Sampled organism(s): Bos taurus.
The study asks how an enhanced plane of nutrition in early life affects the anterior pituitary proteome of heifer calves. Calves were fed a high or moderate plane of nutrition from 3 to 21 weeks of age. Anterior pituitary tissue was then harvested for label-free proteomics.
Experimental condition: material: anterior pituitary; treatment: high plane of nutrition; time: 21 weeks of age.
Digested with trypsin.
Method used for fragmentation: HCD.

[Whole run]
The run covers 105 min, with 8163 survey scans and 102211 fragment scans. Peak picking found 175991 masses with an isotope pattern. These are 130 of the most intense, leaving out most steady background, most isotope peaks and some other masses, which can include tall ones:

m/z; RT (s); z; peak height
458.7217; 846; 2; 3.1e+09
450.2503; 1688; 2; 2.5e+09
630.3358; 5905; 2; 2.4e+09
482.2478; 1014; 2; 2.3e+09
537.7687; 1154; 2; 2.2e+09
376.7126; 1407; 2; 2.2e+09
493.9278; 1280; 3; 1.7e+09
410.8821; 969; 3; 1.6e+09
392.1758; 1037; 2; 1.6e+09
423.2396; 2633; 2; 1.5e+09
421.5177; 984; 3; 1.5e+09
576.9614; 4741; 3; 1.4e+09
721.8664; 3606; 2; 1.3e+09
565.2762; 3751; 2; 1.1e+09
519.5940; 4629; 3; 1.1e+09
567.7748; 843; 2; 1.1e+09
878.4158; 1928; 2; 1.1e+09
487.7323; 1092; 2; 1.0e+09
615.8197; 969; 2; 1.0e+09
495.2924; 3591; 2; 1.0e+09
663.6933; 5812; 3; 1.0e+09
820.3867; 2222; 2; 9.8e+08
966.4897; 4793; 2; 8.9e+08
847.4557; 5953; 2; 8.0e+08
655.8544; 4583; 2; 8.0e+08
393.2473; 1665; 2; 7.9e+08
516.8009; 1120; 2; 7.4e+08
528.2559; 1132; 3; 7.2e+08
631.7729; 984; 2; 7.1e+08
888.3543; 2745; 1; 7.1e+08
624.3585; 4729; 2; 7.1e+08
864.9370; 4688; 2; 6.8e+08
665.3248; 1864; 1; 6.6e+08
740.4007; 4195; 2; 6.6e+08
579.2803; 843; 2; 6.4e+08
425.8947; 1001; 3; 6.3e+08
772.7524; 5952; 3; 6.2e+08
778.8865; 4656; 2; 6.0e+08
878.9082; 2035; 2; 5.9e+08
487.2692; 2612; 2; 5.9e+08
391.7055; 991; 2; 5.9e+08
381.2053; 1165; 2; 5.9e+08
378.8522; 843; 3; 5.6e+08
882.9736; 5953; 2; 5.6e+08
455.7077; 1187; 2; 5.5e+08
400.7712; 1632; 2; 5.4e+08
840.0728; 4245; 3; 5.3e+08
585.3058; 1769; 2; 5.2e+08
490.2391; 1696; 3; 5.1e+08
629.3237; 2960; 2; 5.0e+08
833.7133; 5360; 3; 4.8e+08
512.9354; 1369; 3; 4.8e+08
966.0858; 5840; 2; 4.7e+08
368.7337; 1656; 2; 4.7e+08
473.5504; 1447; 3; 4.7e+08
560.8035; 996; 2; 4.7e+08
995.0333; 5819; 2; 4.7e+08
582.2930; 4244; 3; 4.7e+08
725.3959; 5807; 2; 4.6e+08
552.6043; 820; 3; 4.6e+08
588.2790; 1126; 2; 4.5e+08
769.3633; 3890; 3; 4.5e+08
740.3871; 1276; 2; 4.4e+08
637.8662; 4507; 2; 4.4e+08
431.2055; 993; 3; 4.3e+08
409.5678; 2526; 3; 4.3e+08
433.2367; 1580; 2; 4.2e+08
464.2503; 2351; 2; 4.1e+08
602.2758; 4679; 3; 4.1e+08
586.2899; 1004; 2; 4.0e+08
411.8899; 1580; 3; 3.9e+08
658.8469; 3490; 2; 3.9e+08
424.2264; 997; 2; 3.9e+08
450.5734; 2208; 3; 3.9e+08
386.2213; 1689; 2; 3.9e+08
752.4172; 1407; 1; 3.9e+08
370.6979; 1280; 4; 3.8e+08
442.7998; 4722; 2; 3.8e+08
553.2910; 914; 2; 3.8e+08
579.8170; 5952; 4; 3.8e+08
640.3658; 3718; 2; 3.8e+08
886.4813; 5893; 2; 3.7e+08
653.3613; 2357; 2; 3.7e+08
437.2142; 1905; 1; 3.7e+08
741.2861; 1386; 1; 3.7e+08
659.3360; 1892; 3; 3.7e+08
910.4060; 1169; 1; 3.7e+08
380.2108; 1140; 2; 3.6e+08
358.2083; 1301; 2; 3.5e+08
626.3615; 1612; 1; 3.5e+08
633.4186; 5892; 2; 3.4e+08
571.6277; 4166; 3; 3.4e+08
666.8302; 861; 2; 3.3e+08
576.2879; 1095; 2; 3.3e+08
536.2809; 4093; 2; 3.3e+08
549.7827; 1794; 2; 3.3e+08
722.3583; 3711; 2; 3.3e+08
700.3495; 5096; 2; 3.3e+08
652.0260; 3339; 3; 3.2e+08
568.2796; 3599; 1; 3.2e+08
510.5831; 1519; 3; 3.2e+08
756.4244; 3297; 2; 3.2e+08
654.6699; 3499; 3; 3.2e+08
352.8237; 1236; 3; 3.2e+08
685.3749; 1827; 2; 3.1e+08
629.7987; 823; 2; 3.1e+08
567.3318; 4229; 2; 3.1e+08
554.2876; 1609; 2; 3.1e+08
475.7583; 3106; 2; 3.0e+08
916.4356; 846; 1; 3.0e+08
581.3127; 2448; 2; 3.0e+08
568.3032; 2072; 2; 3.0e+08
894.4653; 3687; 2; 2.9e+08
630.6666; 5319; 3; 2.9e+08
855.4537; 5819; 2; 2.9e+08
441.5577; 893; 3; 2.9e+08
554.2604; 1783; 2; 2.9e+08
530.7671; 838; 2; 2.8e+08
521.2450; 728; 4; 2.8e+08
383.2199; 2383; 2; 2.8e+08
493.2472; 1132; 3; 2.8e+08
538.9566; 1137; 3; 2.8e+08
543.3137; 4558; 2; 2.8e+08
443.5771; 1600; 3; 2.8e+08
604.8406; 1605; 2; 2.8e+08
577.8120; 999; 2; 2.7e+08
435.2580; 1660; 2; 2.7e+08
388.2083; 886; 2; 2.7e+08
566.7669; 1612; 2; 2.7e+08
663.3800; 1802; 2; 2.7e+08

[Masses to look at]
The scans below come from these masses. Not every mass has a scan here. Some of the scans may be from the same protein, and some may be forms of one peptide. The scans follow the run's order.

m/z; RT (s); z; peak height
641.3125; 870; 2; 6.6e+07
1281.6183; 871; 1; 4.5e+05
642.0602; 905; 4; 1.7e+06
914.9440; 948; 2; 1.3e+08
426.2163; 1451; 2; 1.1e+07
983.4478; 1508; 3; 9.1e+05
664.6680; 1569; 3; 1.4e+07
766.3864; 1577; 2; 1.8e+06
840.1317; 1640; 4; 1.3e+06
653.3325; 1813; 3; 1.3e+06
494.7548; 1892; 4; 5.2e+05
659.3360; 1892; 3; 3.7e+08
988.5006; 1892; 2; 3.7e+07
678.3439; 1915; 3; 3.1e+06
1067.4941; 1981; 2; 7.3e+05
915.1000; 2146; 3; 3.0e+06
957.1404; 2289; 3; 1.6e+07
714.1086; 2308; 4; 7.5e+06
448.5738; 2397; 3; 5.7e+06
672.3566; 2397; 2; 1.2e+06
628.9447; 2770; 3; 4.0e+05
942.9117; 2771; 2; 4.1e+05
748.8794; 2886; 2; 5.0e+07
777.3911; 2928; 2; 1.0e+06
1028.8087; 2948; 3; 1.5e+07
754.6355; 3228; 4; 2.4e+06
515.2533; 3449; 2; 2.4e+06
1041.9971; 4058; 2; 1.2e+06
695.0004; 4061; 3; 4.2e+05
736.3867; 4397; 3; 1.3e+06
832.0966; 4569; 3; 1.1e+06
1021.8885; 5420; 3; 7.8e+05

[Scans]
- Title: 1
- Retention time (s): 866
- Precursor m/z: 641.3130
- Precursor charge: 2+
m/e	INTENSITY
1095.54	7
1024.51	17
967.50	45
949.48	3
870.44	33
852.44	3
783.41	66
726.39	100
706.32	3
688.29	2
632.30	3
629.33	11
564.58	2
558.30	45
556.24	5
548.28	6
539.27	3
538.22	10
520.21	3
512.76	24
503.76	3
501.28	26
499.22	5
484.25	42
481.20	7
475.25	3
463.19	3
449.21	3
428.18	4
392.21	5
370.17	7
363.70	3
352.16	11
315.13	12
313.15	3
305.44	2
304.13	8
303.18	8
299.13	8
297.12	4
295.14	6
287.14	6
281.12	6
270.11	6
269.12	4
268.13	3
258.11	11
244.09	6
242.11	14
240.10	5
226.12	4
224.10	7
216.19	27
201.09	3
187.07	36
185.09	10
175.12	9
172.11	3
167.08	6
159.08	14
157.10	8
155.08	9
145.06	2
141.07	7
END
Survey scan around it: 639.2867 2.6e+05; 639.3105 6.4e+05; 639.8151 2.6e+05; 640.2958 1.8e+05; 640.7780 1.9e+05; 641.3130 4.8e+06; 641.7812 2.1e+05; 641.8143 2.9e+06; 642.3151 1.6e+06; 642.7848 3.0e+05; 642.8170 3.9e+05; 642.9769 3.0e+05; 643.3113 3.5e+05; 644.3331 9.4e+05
Peak assignments:
145.06,int SG
155.08,int GP
157.10,int PS-CO
159.08,a2
167.08,int PS-H2O
175.12,y1
185.09,int PS
187.07,b2
201.09,int EA
224.10,int GPS-H2O
226.12,int AGP
240.10,b3-H2O
242.11,int GPS
258.11,b3
287.14,a4
297.12,b4-H2O
299.13,int GPSG
303.18,y3
313.15,int AGPS
315.13,b4
363.70,y8++
392.21,y9++
475.25,y11-H2O++
481.20,b6-H2O
484.25,y11++
499.22,b6
501.28,y5
503.76,y12-H2O++
512.76,y12++
538.22,b7-H2O
539.27,y13-H2O++
548.28,y13++
556.24,b7
558.30,y6
629.33,y7
706.32,b9-H2O
726.39,y8
783.41,y9
852.44,y10-H2O
870.44,y10
949.48,y11-H2O
967.50,y11
1024.51,y12
Peptide: GEAGPSGPAGPTGAR [confident]
From: Collagen alpha-1(I) chain (COL1A1, P02453)

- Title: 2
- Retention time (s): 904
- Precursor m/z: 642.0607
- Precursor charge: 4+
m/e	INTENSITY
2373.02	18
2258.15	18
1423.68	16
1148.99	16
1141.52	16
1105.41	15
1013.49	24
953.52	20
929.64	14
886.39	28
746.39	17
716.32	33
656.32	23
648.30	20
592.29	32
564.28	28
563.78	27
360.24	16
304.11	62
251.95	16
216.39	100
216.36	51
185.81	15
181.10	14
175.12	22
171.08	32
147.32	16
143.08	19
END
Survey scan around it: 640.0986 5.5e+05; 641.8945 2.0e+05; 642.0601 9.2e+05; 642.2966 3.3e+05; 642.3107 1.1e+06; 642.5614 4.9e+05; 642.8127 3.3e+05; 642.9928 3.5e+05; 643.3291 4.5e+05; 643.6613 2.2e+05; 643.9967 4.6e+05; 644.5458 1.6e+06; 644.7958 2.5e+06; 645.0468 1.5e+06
Peak assignments:
175.12,y1
360.24,y3
563.78,y11++
564.28,y11++ isotope
592.29,y12++
656.32,y13++
716.32,b8
746.39,y7
886.39,b10
1141.52,b13
Peptide: GDTGAKGEP(ox)GPTGIQGP(ox)P(ox)GPAGEEGKR [doubtful] or GDTGAKGEP(ox)GPTGIQGPP(ox)GP(ox)AGEEGKR [doubtful]
The fragments leave the site open.
From: Collagen alpha-1(I) chain (COL1A1, P02453), if the peptide is right

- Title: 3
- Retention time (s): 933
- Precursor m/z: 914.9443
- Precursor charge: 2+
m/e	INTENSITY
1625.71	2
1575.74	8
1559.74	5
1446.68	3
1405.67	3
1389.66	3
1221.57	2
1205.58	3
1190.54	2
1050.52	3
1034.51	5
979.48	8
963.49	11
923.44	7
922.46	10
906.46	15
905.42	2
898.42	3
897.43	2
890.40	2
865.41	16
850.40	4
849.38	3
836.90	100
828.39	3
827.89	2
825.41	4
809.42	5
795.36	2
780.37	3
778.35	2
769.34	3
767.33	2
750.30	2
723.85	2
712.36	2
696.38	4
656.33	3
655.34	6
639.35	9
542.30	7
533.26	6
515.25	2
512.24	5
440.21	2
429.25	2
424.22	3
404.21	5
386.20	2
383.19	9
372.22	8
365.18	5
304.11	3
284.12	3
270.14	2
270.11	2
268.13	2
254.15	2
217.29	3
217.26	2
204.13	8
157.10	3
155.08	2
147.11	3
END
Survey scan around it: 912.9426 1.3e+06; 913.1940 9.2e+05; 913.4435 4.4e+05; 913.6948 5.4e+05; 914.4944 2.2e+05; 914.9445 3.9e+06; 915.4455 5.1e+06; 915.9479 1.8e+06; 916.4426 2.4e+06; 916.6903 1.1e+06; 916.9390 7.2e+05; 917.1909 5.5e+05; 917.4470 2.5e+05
Peak assignments: none made
Peptide: unassigned

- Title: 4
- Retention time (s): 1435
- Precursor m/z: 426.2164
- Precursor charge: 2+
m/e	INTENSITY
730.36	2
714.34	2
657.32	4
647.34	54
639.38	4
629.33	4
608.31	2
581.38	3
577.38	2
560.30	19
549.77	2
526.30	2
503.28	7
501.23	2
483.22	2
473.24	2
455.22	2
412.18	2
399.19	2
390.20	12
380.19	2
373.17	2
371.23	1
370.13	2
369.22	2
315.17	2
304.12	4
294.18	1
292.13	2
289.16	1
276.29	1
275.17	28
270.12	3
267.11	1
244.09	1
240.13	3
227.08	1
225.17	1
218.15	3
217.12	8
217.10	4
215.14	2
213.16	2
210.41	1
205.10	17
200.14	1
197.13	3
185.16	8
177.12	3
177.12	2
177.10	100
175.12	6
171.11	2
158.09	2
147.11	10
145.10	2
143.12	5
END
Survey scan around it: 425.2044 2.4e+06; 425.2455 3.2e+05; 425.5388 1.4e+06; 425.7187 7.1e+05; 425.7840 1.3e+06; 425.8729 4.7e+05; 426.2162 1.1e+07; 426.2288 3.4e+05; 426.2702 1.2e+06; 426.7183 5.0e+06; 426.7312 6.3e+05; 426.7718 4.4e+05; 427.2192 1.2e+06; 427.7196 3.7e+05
Peak assignments:
143.12,int GL-CO
147.11,y1
171.11,int GL
177.10,a2
200.14,y2-H2O
205.10,b2
218.15,y2
244.09,int DGA
275.17,y3
292.13,b3
315.17,y7-H2O++
373.17,y4-NH3
390.20,y4
503.28,y5
560.30,y6
629.33,y7-H2O
647.34,y7
Peptide: GFSGLDGAK [confident]
From: Collagen alpha-1(I) chain (COL1A1, P02453)

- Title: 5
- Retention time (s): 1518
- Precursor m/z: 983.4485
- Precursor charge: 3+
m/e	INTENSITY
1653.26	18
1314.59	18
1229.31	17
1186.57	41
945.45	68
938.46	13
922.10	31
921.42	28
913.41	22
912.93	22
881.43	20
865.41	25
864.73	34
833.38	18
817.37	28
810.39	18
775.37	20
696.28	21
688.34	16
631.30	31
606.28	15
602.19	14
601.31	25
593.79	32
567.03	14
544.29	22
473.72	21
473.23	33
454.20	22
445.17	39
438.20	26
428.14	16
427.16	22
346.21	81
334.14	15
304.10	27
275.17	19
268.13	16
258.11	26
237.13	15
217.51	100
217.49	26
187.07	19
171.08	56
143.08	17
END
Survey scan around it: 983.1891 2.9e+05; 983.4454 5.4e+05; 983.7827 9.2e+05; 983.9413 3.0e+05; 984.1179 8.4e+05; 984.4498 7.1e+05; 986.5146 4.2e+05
Peak assignments:
187.07,b2
268.13,int P(ox)GP
275.17,y3
346.21,y4
438.20,int P(ox)GPP(ox)G
454.20,b5
473.23,y10++
593.79,y13++
631.30,y7
817.37,y9
912.93,y20++
921.42,y31+++
945.45,y10
1186.57,y13
Peptide: GEP(ox)GPP(ox)GPAGFAGPP(ox)GADGQP(ox)GAKGEP(ox)GDAGAK [doubtful]
From: Collagen alpha-1(I) chain (COL1A1, P02453), if the peptide is right

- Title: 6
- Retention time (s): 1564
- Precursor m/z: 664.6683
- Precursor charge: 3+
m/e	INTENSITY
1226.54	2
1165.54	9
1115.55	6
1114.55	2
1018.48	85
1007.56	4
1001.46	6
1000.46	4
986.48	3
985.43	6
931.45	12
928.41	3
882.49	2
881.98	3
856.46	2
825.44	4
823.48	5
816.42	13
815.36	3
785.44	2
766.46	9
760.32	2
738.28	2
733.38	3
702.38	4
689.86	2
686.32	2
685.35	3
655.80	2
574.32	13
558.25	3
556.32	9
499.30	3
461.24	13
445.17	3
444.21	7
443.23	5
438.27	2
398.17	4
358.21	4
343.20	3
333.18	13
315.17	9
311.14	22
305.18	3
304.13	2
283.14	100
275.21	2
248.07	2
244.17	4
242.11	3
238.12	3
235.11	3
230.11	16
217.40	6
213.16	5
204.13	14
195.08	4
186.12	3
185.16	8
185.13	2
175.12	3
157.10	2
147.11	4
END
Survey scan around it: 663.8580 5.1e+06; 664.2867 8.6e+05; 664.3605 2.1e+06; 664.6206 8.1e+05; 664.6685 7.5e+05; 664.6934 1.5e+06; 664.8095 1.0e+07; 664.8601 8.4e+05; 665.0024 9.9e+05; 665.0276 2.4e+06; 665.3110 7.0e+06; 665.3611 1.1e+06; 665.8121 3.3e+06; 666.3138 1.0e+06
Peak assignments:
175.12,y1
499.30,y5
556.32,y6
760.32,b8
766.46,y8
823.48,y9
928.41,b10
985.43,b11
1007.56,y11
1226.54,b14
Peptide: SGDRGETGPAGP(ox)AGPIGPVGAR [tentative]
From: Collagen alpha-1(I) chain (COL1A1, P02453), if the peptide is right

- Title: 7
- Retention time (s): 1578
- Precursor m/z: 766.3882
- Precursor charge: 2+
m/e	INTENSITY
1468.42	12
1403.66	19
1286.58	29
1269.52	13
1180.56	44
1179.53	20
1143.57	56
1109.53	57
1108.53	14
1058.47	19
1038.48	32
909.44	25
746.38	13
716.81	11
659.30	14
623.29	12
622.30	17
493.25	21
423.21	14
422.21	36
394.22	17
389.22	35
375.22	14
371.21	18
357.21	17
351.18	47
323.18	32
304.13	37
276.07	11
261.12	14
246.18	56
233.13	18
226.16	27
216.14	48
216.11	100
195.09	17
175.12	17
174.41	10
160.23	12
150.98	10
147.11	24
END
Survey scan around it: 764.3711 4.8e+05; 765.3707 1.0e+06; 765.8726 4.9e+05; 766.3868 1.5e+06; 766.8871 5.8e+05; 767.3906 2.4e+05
Peak assignments:
147.11,y1
226.16,b2
246.18,y2
357.21,y3-H2O
371.21,b3-H2O
375.22,y3
389.22,b3
1058.47,b9
1143.57,y10
1286.58,b11
1403.66,y12
Peptide: KPYPDDENVVEVK [confident]
From: Aminopeptidase (NPEPPS, E1BP91)

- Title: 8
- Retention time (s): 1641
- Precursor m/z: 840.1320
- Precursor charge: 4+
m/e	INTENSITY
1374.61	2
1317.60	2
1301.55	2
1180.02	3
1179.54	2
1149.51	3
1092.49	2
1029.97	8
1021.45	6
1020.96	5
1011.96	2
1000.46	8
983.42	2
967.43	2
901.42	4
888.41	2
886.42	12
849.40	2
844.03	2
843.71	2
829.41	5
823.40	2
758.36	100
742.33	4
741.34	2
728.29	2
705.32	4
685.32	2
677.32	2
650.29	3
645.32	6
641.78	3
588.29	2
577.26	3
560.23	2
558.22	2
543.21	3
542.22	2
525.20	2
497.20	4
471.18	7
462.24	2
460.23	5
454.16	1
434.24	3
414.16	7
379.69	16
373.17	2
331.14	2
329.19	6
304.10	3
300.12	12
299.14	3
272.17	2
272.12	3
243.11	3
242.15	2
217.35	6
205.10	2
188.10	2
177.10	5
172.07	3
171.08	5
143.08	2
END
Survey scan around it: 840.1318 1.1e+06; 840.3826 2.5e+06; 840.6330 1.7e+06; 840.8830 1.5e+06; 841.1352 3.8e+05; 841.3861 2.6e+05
Peak assignments: none made
Peptide: unknown

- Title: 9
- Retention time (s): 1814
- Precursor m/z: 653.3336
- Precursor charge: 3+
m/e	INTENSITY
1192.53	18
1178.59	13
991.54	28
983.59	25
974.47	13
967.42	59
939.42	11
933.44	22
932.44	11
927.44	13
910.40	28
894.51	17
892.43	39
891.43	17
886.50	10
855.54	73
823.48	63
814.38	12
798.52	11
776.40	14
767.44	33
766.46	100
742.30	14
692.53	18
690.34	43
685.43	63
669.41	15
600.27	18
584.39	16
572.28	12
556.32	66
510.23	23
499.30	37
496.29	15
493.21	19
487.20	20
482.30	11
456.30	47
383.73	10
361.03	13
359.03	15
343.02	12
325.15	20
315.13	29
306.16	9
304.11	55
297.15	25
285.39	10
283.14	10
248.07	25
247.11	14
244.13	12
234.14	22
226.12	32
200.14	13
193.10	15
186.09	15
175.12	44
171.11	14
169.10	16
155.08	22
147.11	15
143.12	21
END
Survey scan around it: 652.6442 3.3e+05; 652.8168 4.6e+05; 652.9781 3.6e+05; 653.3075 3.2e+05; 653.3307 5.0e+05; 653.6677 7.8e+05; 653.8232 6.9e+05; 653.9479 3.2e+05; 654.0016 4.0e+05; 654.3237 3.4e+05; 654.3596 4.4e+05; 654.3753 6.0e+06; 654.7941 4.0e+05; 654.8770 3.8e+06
Peak assignments:
175.12,y1
226.12,int GPA
283.14,int GPAG
297.15,int AGPA
383.73,y8++
496.29,y11++
499.30,y5
556.32,y6
669.41,y7
742.30,b8
766.46,y8
823.48,y9
892.43,b21++
894.51,y10
910.40,b10
939.42,a11
967.42,b11
1192.53,b14
Peptide: SGD(-h2o)RGETGPAGPAGPIGPVGAR [doubtful] or S(-h2o)GDRGETGPAGPAGPIGPVGAR [doubtful] or SGDRGET(-h2o)GPAGPAGPIGPVGAR [doubtful] or SGDRGE(-h2o)TGPAGPAGPIGPVGAR [doubtful]
The fragments leave the site open.
From: Collagen alpha-1(I) chain (COL1A1, P02453), if the peptide is right

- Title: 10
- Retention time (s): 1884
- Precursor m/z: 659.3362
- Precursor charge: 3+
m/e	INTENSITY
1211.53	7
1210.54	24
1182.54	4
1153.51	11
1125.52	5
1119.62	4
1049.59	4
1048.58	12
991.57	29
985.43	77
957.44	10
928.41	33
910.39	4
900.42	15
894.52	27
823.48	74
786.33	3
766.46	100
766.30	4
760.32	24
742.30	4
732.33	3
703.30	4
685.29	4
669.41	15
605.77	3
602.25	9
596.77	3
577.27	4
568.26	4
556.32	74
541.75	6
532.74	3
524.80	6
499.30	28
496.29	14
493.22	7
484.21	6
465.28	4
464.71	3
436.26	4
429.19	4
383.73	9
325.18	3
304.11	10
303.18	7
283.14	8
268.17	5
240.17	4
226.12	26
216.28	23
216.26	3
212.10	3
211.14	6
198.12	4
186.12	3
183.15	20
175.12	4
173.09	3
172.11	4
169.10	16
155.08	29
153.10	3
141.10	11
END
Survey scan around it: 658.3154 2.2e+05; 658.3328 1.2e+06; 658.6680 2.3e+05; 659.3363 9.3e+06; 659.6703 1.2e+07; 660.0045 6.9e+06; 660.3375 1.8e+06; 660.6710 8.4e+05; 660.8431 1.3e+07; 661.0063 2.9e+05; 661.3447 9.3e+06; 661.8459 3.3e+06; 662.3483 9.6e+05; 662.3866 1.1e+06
Peak assignments:
141.10,int PA-CO
155.08,int GP
169.10,int PA
175.12,y1
183.15,int PI-CO
211.14,int PI
226.12,int GPA
268.17,int GPI
283.14,int GPAG
303.18,y3
325.18,int GPIG
383.73,y8++
429.19,b9++
436.26,int PAGPI
464.71,b10++
484.21,b11-H2O++
493.22,b11++
496.29,y11++
499.30,y5
524.80,y12++
532.74,b12-H2O++
541.75,b12++
556.32,y6
568.26,b13-H2O++
577.27,b13++
596.77,b14-H2O++
602.25,b6
605.77,b14++
669.41,y7
685.29,b7-H2O
703.30,b7
742.30,b8-H2O
760.32,b8
766.46,y8
823.48,y9
894.52,y10
900.42,a10
910.39,b10-H2O
928.41,b10
957.44,a11
985.43,b11
991.57,y11
1048.58,y12
1119.62,y13
1125.52,a13
1153.51,b13
1182.54,a14
1210.54,b14
Peptide: SGDRGETGPAGPAGPIGPVGAR [confident]
From: Collagen alpha-1(I) chain (COL1A1, P02453)

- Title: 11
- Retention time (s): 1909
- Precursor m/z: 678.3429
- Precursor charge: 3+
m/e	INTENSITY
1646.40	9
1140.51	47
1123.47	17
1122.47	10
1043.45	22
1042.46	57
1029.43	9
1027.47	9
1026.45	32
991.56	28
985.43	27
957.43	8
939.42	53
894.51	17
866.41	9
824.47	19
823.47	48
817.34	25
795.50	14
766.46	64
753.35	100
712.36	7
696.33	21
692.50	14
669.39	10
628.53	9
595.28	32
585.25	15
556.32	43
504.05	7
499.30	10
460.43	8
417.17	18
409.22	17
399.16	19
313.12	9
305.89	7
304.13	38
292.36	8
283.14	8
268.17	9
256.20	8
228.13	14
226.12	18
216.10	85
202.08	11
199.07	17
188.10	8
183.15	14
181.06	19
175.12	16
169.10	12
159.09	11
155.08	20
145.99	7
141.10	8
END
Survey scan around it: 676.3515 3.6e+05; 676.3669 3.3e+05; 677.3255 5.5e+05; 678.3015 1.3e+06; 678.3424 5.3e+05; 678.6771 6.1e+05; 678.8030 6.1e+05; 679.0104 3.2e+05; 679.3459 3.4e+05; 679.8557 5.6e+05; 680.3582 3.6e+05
Peak assignments:
175.12,y1
202.08,b2
226.12,int GPA
228.13,int VGA
268.17,int GPI
283.14,int GPAG
499.30,y5
556.32,y6
766.46,y8
817.34,b8
823.47,y9
894.51,y10
985.43,b10
991.56,y11
1042.46,b11
1122.47,b12-NH3
Peptide: (cam)-SGDRGETGPAGPAGPIGPVGAR [tentative]
From: Collagen alpha-1(I) chain (COL1A1, P02453), if the peptide is right

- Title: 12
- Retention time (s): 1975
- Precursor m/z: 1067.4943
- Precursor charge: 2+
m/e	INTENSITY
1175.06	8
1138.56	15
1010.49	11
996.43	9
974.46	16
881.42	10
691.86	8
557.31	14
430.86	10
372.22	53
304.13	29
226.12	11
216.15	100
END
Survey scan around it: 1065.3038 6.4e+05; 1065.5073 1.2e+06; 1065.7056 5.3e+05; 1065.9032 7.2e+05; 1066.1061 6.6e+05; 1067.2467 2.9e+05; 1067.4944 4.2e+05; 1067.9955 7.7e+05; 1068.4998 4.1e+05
Peak assignments:
226.12,int QP
372.22,y4
557.31,y6
974.46,y22++
996.43,b11
1010.49,y11
1138.56,y13
Peptide: GEP(ox)GPP(ox)GPAGFAGPP(ox)GADGQPGAK [doubtful]
From: Collagen alpha-1(I) chain (COL1A1, P02453), if the peptide is right

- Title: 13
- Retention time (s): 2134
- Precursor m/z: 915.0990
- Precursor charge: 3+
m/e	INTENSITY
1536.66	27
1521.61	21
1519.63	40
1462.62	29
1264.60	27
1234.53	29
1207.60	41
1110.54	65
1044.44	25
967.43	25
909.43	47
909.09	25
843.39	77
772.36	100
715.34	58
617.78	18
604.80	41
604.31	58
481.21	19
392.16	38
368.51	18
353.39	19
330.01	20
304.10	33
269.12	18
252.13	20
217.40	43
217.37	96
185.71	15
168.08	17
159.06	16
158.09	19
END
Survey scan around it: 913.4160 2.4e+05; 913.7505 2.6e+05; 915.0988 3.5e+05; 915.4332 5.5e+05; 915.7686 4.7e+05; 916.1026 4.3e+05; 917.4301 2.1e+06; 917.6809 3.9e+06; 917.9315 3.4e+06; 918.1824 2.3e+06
Peak assignments:
158.09,a2
168.08,b2-H2O
252.13,int GPP
481.21,b6-NH3
604.31,y13++
617.78,b14-NH3++
715.34,y7
772.36,y8
843.39,y9
909.09,prec-H2O+++
909.43,prec-NH3+++
967.43,b11-NH3
1110.54,y12
1207.60,y13
1234.53,b14-NH3
1264.60,y14
1462.62,b16-NH3
1519.63,b17-NH3
1536.66,b17
Peptide: QGPSGASGERGPP(ox)GPMGPPGLAGPP(ox)GESGR [doubtful]
From: Collagen alpha-1(I) chain (COL1A1, P02453), if the peptide is right

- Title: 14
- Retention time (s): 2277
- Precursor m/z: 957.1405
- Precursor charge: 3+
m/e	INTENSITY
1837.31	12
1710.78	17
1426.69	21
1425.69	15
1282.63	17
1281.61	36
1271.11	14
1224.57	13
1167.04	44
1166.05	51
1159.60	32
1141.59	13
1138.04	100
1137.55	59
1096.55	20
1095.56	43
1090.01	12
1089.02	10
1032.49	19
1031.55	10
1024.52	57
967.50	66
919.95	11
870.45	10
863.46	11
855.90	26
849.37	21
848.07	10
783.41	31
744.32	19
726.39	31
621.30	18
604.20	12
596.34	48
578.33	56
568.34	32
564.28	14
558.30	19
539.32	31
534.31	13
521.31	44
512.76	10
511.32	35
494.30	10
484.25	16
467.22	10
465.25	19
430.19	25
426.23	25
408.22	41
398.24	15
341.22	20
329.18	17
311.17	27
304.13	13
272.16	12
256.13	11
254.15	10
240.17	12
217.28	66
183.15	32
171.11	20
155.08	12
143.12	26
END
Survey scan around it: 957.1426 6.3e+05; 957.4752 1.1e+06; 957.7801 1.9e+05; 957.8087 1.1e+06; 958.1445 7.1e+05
Peak assignments: none made
Peptide: no peptide assigned

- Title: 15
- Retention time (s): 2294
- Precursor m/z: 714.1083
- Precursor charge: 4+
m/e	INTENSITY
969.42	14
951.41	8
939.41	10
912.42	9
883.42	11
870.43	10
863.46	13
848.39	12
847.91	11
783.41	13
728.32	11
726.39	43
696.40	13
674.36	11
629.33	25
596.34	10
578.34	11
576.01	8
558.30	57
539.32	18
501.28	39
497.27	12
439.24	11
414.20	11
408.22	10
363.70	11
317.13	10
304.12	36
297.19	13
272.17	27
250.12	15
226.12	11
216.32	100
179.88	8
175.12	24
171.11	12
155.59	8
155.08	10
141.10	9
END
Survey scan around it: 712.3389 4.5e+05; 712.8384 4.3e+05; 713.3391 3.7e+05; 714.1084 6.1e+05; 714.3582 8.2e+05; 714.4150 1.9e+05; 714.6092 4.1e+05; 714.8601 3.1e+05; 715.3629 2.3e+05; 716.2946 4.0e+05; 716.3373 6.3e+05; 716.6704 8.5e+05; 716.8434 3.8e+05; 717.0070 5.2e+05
Peak assignments:
155.08,int GP
171.11,b2
175.12,y1
226.12,int GPA
363.70,y8++
408.22,b5-H2O
414.20,int P(ox)GDK
501.28,y5
539.32,b6
558.30,y6
578.34,b7-H2O
596.34,b7
629.33,y7
726.39,y8
783.41,y9
847.91,y19++
863.46,b10
870.43,y10
883.42,y20++
Peptide: GLTGPIGPP(ox)GPAGAP(ox)GDKGEAGPSGPAGPTGAR [doubtful]
From: Collagen alpha-1(I) chain (COL1A1, P02453), if the peptide is right

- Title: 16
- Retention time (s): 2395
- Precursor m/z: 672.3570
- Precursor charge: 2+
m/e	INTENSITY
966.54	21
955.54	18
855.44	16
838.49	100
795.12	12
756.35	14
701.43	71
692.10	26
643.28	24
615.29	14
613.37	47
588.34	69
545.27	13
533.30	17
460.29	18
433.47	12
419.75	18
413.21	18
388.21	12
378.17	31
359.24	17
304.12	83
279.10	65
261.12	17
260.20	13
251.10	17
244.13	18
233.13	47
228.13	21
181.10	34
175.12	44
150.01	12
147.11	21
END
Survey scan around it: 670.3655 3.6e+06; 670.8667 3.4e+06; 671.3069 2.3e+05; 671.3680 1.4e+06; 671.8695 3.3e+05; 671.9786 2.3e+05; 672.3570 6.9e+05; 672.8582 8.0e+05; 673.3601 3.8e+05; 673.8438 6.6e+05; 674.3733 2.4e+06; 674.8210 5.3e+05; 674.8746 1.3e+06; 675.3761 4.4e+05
Peak assignments:
175.12,y1
228.13,int VQ
251.10,a2
279.10,b2
359.24,y3
378.17,b3
419.75,y7++
460.29,y4
533.30,y9++
588.34,y5
615.29,a5
643.28,b5
701.43,y6
756.35,b6
838.49,y7
966.54,y8
Peptide: YDVQHLQTALR [confident]
From: Golgi SNAP receptor complex member 2 (GOSR2, F1N652)

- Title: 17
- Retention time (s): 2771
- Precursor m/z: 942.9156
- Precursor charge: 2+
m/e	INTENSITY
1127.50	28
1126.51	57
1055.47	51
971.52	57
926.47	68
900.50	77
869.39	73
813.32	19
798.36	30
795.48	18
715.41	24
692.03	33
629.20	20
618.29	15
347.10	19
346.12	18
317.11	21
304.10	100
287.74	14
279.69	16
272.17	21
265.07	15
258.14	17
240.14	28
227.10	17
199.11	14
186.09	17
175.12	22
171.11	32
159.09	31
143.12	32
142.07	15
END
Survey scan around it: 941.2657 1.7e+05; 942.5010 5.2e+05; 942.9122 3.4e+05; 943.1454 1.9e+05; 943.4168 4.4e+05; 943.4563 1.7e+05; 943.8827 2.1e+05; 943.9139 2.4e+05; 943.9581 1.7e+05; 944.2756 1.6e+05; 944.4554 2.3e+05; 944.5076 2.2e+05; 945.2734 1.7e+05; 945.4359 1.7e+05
Peak assignments:
159.09,immonium W
186.09,b2
346.12,b3
629.20,b6-NH3
798.36,y7
813.32,b8-NH3
869.39,y8
1055.47,y9
1126.51,y10
Peptide: GQC(cam)GENLAWASYDQTGK [fairly confident]
From: Golgi-associated plant pathogenesis-related protein 1 (GLIPR2, A0AAA9S0R6)

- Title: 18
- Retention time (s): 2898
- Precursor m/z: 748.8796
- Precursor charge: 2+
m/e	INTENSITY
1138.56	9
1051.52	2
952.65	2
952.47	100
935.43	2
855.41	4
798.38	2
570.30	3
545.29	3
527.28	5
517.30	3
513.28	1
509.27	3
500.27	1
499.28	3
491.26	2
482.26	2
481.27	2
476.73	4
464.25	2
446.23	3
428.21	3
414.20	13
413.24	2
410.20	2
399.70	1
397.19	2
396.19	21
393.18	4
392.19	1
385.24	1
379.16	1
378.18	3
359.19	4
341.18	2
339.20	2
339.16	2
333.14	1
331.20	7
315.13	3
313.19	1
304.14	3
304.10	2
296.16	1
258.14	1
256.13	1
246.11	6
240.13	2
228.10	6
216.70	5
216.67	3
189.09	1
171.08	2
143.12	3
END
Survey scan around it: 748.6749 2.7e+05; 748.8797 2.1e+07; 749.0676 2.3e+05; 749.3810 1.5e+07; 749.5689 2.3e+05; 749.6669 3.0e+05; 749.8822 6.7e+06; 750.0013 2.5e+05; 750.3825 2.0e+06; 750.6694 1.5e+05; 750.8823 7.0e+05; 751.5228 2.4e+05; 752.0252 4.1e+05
Peak assignments:
171.08,b2-H2O
189.09,b2
228.10,b3-H2O
240.13,int GIS-H2O
246.11,b3
258.14,int GIS
331.20,a4
339.16,int PSGP
341.18,b4-H2O
359.19,b4
399.70,y8++
428.21,y9++
446.23,b5
476.73,y10++
513.28,y5
517.30,a6
527.28,b6-H2O
545.29,b6
570.30,y6
798.38,y8
855.41,y9
935.43,y10-NH3
952.47,y10
1051.52,y11
1138.56,y12
Peptide: STGISVPGPMGPSGPR [confident]
From: Collagen alpha-1(I) chain (COL1A1, P02453)

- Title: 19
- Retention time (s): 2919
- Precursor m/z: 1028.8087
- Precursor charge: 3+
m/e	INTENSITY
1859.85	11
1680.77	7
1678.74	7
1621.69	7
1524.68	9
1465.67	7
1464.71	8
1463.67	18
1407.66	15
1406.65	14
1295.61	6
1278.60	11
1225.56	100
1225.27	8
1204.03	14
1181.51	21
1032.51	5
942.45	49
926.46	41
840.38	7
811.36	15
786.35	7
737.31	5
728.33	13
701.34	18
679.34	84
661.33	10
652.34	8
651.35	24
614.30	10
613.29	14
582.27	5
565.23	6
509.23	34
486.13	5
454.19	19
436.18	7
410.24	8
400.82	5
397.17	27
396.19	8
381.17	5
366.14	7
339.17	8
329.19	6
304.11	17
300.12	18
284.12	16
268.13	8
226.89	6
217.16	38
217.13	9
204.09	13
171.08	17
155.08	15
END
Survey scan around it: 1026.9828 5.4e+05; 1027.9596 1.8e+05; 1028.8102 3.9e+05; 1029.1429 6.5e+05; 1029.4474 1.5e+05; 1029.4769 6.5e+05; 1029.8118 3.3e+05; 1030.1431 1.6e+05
Peak assignments:
155.08,int GP
171.08,int P(ox)G
268.13,int P(ox)GP
284.12,int GEP
300.12,int P(ox)GE
329.19,y3
339.17,int PP(ox)GA
396.19,int P(ox)GPQ
397.17,int PP(ox)GE
454.19,int P(ox)GEPG
509.23,int P(ox)GPP(ox)GA
613.29,y13++
614.30,y6
651.35,a8
661.33,b8-H2O
679.34,b8
701.34,y7
811.36,y17++
942.45,y10
1225.56,y13
1278.60,b14
1406.65,b15
1407.66,b15 isotope
1463.67,b16
1524.68,y16
1678.74,y18
1859.85,b20
Peptide: GLP(ox)GPP(ox)GAP(ox)GPQGFQGPP(ox)GEPGEP(ox)GASGPMGPR [doubtful]
From: Collagen alpha-1(I) chain (COL1A1, P02453), if the peptide is right

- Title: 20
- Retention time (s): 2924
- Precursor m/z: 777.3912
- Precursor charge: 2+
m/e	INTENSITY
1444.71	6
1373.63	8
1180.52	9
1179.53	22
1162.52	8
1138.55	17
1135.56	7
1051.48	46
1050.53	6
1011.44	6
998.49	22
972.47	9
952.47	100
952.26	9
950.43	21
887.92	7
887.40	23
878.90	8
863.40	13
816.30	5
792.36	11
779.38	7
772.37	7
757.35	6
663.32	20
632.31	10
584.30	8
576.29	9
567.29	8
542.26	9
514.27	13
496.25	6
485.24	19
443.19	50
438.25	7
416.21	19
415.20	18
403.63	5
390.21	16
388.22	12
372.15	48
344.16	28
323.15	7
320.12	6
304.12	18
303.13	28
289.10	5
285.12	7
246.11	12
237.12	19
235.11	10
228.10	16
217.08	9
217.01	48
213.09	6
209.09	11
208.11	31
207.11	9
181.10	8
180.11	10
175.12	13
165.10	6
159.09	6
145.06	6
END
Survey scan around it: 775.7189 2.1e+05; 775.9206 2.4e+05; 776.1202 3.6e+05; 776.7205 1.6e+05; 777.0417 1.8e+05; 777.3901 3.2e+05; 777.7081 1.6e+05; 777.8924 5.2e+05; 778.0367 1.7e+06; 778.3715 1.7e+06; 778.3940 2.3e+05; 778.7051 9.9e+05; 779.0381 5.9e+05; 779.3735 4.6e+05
Peak assignments:
145.06,b1
175.12,y1
228.10,b2-H2O
246.11,b2
285.12,b3-H2O
303.13,b3
388.22,a4
416.21,b4
485.24,b5-H2O
496.25,y5-NH3
584.30,b6-H2O
952.47,y10
1138.55,b12
Peptide: (cam)-STGISVPGPMGPSGPR [tentative]
From: Collagen alpha-1(I) chain (COL1A1, P02453), if the peptide is right

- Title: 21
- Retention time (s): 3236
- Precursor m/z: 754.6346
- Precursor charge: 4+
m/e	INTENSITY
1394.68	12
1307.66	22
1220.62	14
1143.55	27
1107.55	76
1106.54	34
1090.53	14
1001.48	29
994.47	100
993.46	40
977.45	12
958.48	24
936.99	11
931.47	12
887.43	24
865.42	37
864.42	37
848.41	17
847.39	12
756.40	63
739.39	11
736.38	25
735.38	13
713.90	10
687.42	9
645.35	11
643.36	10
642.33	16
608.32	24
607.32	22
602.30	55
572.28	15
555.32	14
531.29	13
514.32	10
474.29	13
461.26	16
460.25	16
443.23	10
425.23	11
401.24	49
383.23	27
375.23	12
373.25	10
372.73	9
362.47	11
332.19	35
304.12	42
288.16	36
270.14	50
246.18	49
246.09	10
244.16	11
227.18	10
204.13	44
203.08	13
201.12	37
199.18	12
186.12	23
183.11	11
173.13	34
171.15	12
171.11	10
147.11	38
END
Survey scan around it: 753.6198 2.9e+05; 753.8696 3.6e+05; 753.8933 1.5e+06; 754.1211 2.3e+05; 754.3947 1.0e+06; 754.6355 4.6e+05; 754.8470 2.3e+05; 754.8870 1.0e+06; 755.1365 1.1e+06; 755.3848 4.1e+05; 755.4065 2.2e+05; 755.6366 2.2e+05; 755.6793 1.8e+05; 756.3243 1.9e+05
Against scan 7, this peptide measures about 1483.75 Da heavier. Recurring here: scan 7's y1, y2, y3 and y10.
Peak assignments:
147.11,y1
246.18,y2
375.23,y3
474.29,y4
555.32,b5
572.28,y10++
607.32,b11++
687.42,y6
756.40,b7
887.43,b8
931.47,y8
936.99,b16++
958.48,y16++
1001.48,b9
1143.55,y10
Peptide: DRVALSNMNVIDRKPYPDDENVVEVK [confident]
From: Aminopeptidase (NPEPPS, E1BP91)
Likely co-fragmented peptide: ISSLLEEQFQQGK (2+), giving b2 201.12, y2 204.13, b3 288.16, y3 332.19, b4 401.24, y4 460.25, b5 514.32, b6 643.36, y6 735.38, y7 864.42, y8 993.46, y9 1106.54

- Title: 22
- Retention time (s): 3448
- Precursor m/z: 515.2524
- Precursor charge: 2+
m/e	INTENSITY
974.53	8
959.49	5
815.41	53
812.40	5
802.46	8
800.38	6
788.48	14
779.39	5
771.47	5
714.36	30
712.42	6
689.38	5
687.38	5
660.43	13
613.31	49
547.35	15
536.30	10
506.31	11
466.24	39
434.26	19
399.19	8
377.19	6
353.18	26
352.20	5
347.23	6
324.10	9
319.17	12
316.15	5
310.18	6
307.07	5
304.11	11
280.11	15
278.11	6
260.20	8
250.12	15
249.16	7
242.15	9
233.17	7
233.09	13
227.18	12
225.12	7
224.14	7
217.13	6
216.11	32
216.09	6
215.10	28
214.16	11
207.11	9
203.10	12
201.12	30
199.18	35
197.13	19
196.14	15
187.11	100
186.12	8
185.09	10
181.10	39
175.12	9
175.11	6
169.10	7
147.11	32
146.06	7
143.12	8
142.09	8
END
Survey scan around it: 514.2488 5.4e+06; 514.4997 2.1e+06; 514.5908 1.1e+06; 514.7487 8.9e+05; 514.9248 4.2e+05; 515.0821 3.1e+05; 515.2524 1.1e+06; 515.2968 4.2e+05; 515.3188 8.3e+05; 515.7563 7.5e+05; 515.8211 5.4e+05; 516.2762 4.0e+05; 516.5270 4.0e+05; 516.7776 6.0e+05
Peak assignments:
175.12,y1
187.11,a2
215.10,b2
316.15,b3
319.17,y3
399.19,b4-H2O
466.24,y4
613.31,y5
714.36,y6
815.41,y7
Peptide: DVTTFFSGR [confident]
From: ADP-ribosylation factor GTPase-activating protein 1 (ARFGAP1, Q0V8A7)
Likely co-fragmented peptide: QLQLISSLK (2+), giving y1 147.11, b2 242.15, y2 260.20, y3 347.23, y4 434.26, y5 547.35, y6 660.43, y7 788.48

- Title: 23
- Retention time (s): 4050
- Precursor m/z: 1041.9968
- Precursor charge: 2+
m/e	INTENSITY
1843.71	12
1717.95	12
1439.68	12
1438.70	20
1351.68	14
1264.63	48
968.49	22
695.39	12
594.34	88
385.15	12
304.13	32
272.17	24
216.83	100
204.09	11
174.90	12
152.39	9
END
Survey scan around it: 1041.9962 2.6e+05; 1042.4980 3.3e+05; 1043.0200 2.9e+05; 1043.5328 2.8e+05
Peak assignments:
272.17,y2
385.15,b3-H2O
594.34,y5
695.39,y6
968.49,y8
1264.63,y11
1351.68,y12
1438.70,y13
Peptide: EWSLESSPAQSWTPPQPR [fairly confident]
From: ADP-ribosylation factor GTPase-activating protein 1 (ARFGAP1, Q0V8A7)

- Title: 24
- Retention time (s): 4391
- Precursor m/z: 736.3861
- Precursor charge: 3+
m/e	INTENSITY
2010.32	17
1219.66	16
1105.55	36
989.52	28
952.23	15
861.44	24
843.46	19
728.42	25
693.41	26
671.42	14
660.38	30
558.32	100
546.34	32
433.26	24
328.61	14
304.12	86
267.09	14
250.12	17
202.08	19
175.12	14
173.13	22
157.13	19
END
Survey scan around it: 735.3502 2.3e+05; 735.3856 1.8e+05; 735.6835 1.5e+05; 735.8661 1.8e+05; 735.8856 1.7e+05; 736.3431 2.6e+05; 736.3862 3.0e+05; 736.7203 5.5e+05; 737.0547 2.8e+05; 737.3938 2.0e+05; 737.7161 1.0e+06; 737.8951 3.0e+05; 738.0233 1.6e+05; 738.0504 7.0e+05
Peak assignments:
202.08,int NS
433.26,b3
546.34,b4
558.32,y6
660.38,b5
671.42,y7
728.42,y8
843.46,y9
861.44,b7
989.52,b8
1105.55,y11
Peptide: RLYLNSNQLDFDGLPSGIGK [confident]
From: FLII actin remodeling protein (FLII, A0AAA9TV36)

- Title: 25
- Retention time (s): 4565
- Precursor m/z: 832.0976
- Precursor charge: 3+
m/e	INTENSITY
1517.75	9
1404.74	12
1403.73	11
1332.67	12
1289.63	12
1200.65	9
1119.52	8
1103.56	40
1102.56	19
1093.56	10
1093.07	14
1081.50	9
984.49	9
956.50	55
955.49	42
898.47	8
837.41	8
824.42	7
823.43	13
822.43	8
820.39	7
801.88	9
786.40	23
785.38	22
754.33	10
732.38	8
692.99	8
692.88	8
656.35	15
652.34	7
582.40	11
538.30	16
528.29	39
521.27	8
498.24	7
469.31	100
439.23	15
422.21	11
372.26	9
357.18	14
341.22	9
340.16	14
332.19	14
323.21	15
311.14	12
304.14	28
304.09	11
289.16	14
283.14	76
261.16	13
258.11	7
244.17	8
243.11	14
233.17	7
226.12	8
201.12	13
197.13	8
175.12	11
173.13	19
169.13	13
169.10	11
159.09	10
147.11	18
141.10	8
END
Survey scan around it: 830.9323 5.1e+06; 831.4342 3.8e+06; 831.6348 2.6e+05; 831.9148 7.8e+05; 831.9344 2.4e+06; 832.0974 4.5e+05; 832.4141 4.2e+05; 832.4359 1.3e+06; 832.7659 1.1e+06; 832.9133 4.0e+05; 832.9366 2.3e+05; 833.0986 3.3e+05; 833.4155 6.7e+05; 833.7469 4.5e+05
Peak assignments:
147.11,y1
226.12,int PAG
243.11,int AGN
283.14,a2
311.14,b2
323.21,int PPK
340.16,int PAGN
372.26,y3
439.23,int PAGNV
469.31,y4
538.30,int PAGNVV
582.40,y5
1200.65,y10
1404.74,y12
Peptide: YFPAGNVVNQGFFEENVLPPKK [fairly confident]
From: Golgi-associated plant pathogenesis-related protein 1 (GLIPR2, A0AAA9S0R6)

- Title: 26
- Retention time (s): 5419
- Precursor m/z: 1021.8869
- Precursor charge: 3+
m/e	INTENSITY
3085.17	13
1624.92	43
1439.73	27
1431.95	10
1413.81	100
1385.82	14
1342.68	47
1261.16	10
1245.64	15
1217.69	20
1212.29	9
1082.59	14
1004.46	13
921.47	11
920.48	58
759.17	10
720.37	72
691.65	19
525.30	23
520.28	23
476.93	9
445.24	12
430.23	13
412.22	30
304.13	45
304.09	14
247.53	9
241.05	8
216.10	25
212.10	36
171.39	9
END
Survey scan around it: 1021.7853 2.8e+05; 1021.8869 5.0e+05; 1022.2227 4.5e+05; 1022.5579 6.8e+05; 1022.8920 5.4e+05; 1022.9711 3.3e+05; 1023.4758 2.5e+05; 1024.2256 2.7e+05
Peak assignments:
212.10,int PN
216.10,b2
412.22,y7++
430.23,b4
520.28,int PPPID
525.30,b5-H2O
720.37,y13++
920.48,y8
1217.69,b12
1245.64,y11
1261.16,y24++
1342.68,y12
1385.82,a14
1413.81,b14
1439.73,y13
1624.92,b16
Peptide: SQLTIPGPRPAVPVPNPPPIDPASLEEFK [fairly confident]
From: Plasmalemma vesicle associated protein (PLVAP, Q3ZC85)

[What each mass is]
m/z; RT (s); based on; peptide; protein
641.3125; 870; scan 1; GEAGPSGPAGPTGAR; COL1A1
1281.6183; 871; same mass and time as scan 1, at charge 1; GEAGPSGPAGPTGAR; COL1A1
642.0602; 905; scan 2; GDTGAKGEP(ox)GPTGIQGP(ox)P(ox)GPAGEEGKR (only a guess); COL1A1, if the peptide is right
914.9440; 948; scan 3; no label; -
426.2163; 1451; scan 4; GFSGLDGAK; COL1A1
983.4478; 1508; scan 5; GEP(ox)GPP(ox)GPAGFAGPP(ox)GADGQP(ox)GAKGEP(ox)GDAGAK (only a guess); COL1A1, if the peptide is right
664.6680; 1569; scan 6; SGDRGETGPAGP(ox)AGPIGPVGAR (only a guess); COL1A1, if the peptide is right
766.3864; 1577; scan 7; KPYPDDENVVEVK; NPEPPS
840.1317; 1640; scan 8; no label; -
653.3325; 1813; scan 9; SGD(-h2o)RGETGPAGPAGPIGPVGAR (only a guess); COL1A1, if the peptide is right
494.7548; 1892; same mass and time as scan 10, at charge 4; SGDRGETGPAGPAGPIGPVGAR; COL1A1
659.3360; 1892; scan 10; SGDRGETGPAGPAGPIGPVGAR; COL1A1
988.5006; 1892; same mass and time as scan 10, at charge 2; SGDRGETGPAGPAGPIGPVGAR; COL1A1
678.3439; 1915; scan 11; (cam)-SGDRGETGPAGPAGPIGPVGAR (only a guess); COL1A1, if the peptide is right
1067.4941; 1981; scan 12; GEP(ox)GPP(ox)GPAGFAGPP(ox)GADGQPGAK (only a guess); COL1A1, if the peptide is right
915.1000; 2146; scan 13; QGPSGASGERGPP(ox)GPMGPPGLAGPP(ox)GESGR (only a guess); COL1A1, if the peptide is right
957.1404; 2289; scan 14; no label; -
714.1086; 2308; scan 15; GLTGPIGPP(ox)GPAGAP(ox)GDKGEAGPSGPAGPTGAR (only a guess); COL1A1, if the peptide is right
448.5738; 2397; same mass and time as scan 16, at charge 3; YDVQHLQTALR; GOSR2
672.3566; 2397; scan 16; YDVQHLQTALR; GOSR2
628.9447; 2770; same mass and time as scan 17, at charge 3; GQC(cam)GENLAWASYDQTGK; GLIPR2
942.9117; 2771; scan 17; GQC(cam)GENLAWASYDQTGK; GLIPR2
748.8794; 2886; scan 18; STGISVPGPMGPSGPR; COL1A1
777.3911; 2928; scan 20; (cam)-STGISVPGPMGPSGPR (only a guess); COL1A1, if the peptide is right
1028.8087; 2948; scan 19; GLP(ox)GPP(ox)GAP(ox)GPQGFQGPP(ox)GEPGEP(ox)GASGPMGPR (only a guess); COL1A1, if the peptide is right
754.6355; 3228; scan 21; DRVALSNMNVIDRKPYPDDENVVEVK; NPEPPS
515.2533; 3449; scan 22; DVTTFFSGR; ARFGAP1
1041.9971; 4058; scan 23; EWSLESSPAQSWTPPQPR; ARFGAP1
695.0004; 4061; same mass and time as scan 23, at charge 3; EWSLESSPAQSWTPPQPR; ARFGAP1
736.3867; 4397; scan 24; RLYLNSNQLDFDGLPSGIGK; FLII
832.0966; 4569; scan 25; YFPAGNVVNQGFFEENVLPPKK; GLIPR2
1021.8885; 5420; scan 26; SQLTIPGPRPAVPVPNPPPIDPASLEEFK; PLVAP

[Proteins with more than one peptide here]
- Scans 1, 4, 10 and 18: 4 peptides of Collagen alpha-1(I) chain (COL1A1, P02453). These scans cover residues 171-186, 268-276, 781-795 and 1062-1083 of its 1463 residues. Scans 2, 5, 6, 9, 11, 12, 13, 15, 19 and 20 may belong here too.
- Scans 7 and 21: 2 peptides of Aminopeptidase (NPEPPS, E1BP91). These scans cover residues 211-236 of its 921 residues.
- Scans 17 and 25: 2 peptides of Golgi-associated plant pathogenesis-related protein 1 (GLIPR2, A0AAA9S0R6). These scans cover residues 104-120 and 176-197 of its 197 residues.
- Scans 22 and 23: 2 peptides of ADP-ribosylation factor GTPase-activating protein 1 (ARFGAP1, Q0V8A7). These scans cover residues 123-140 and 289-297 of its 417 residues.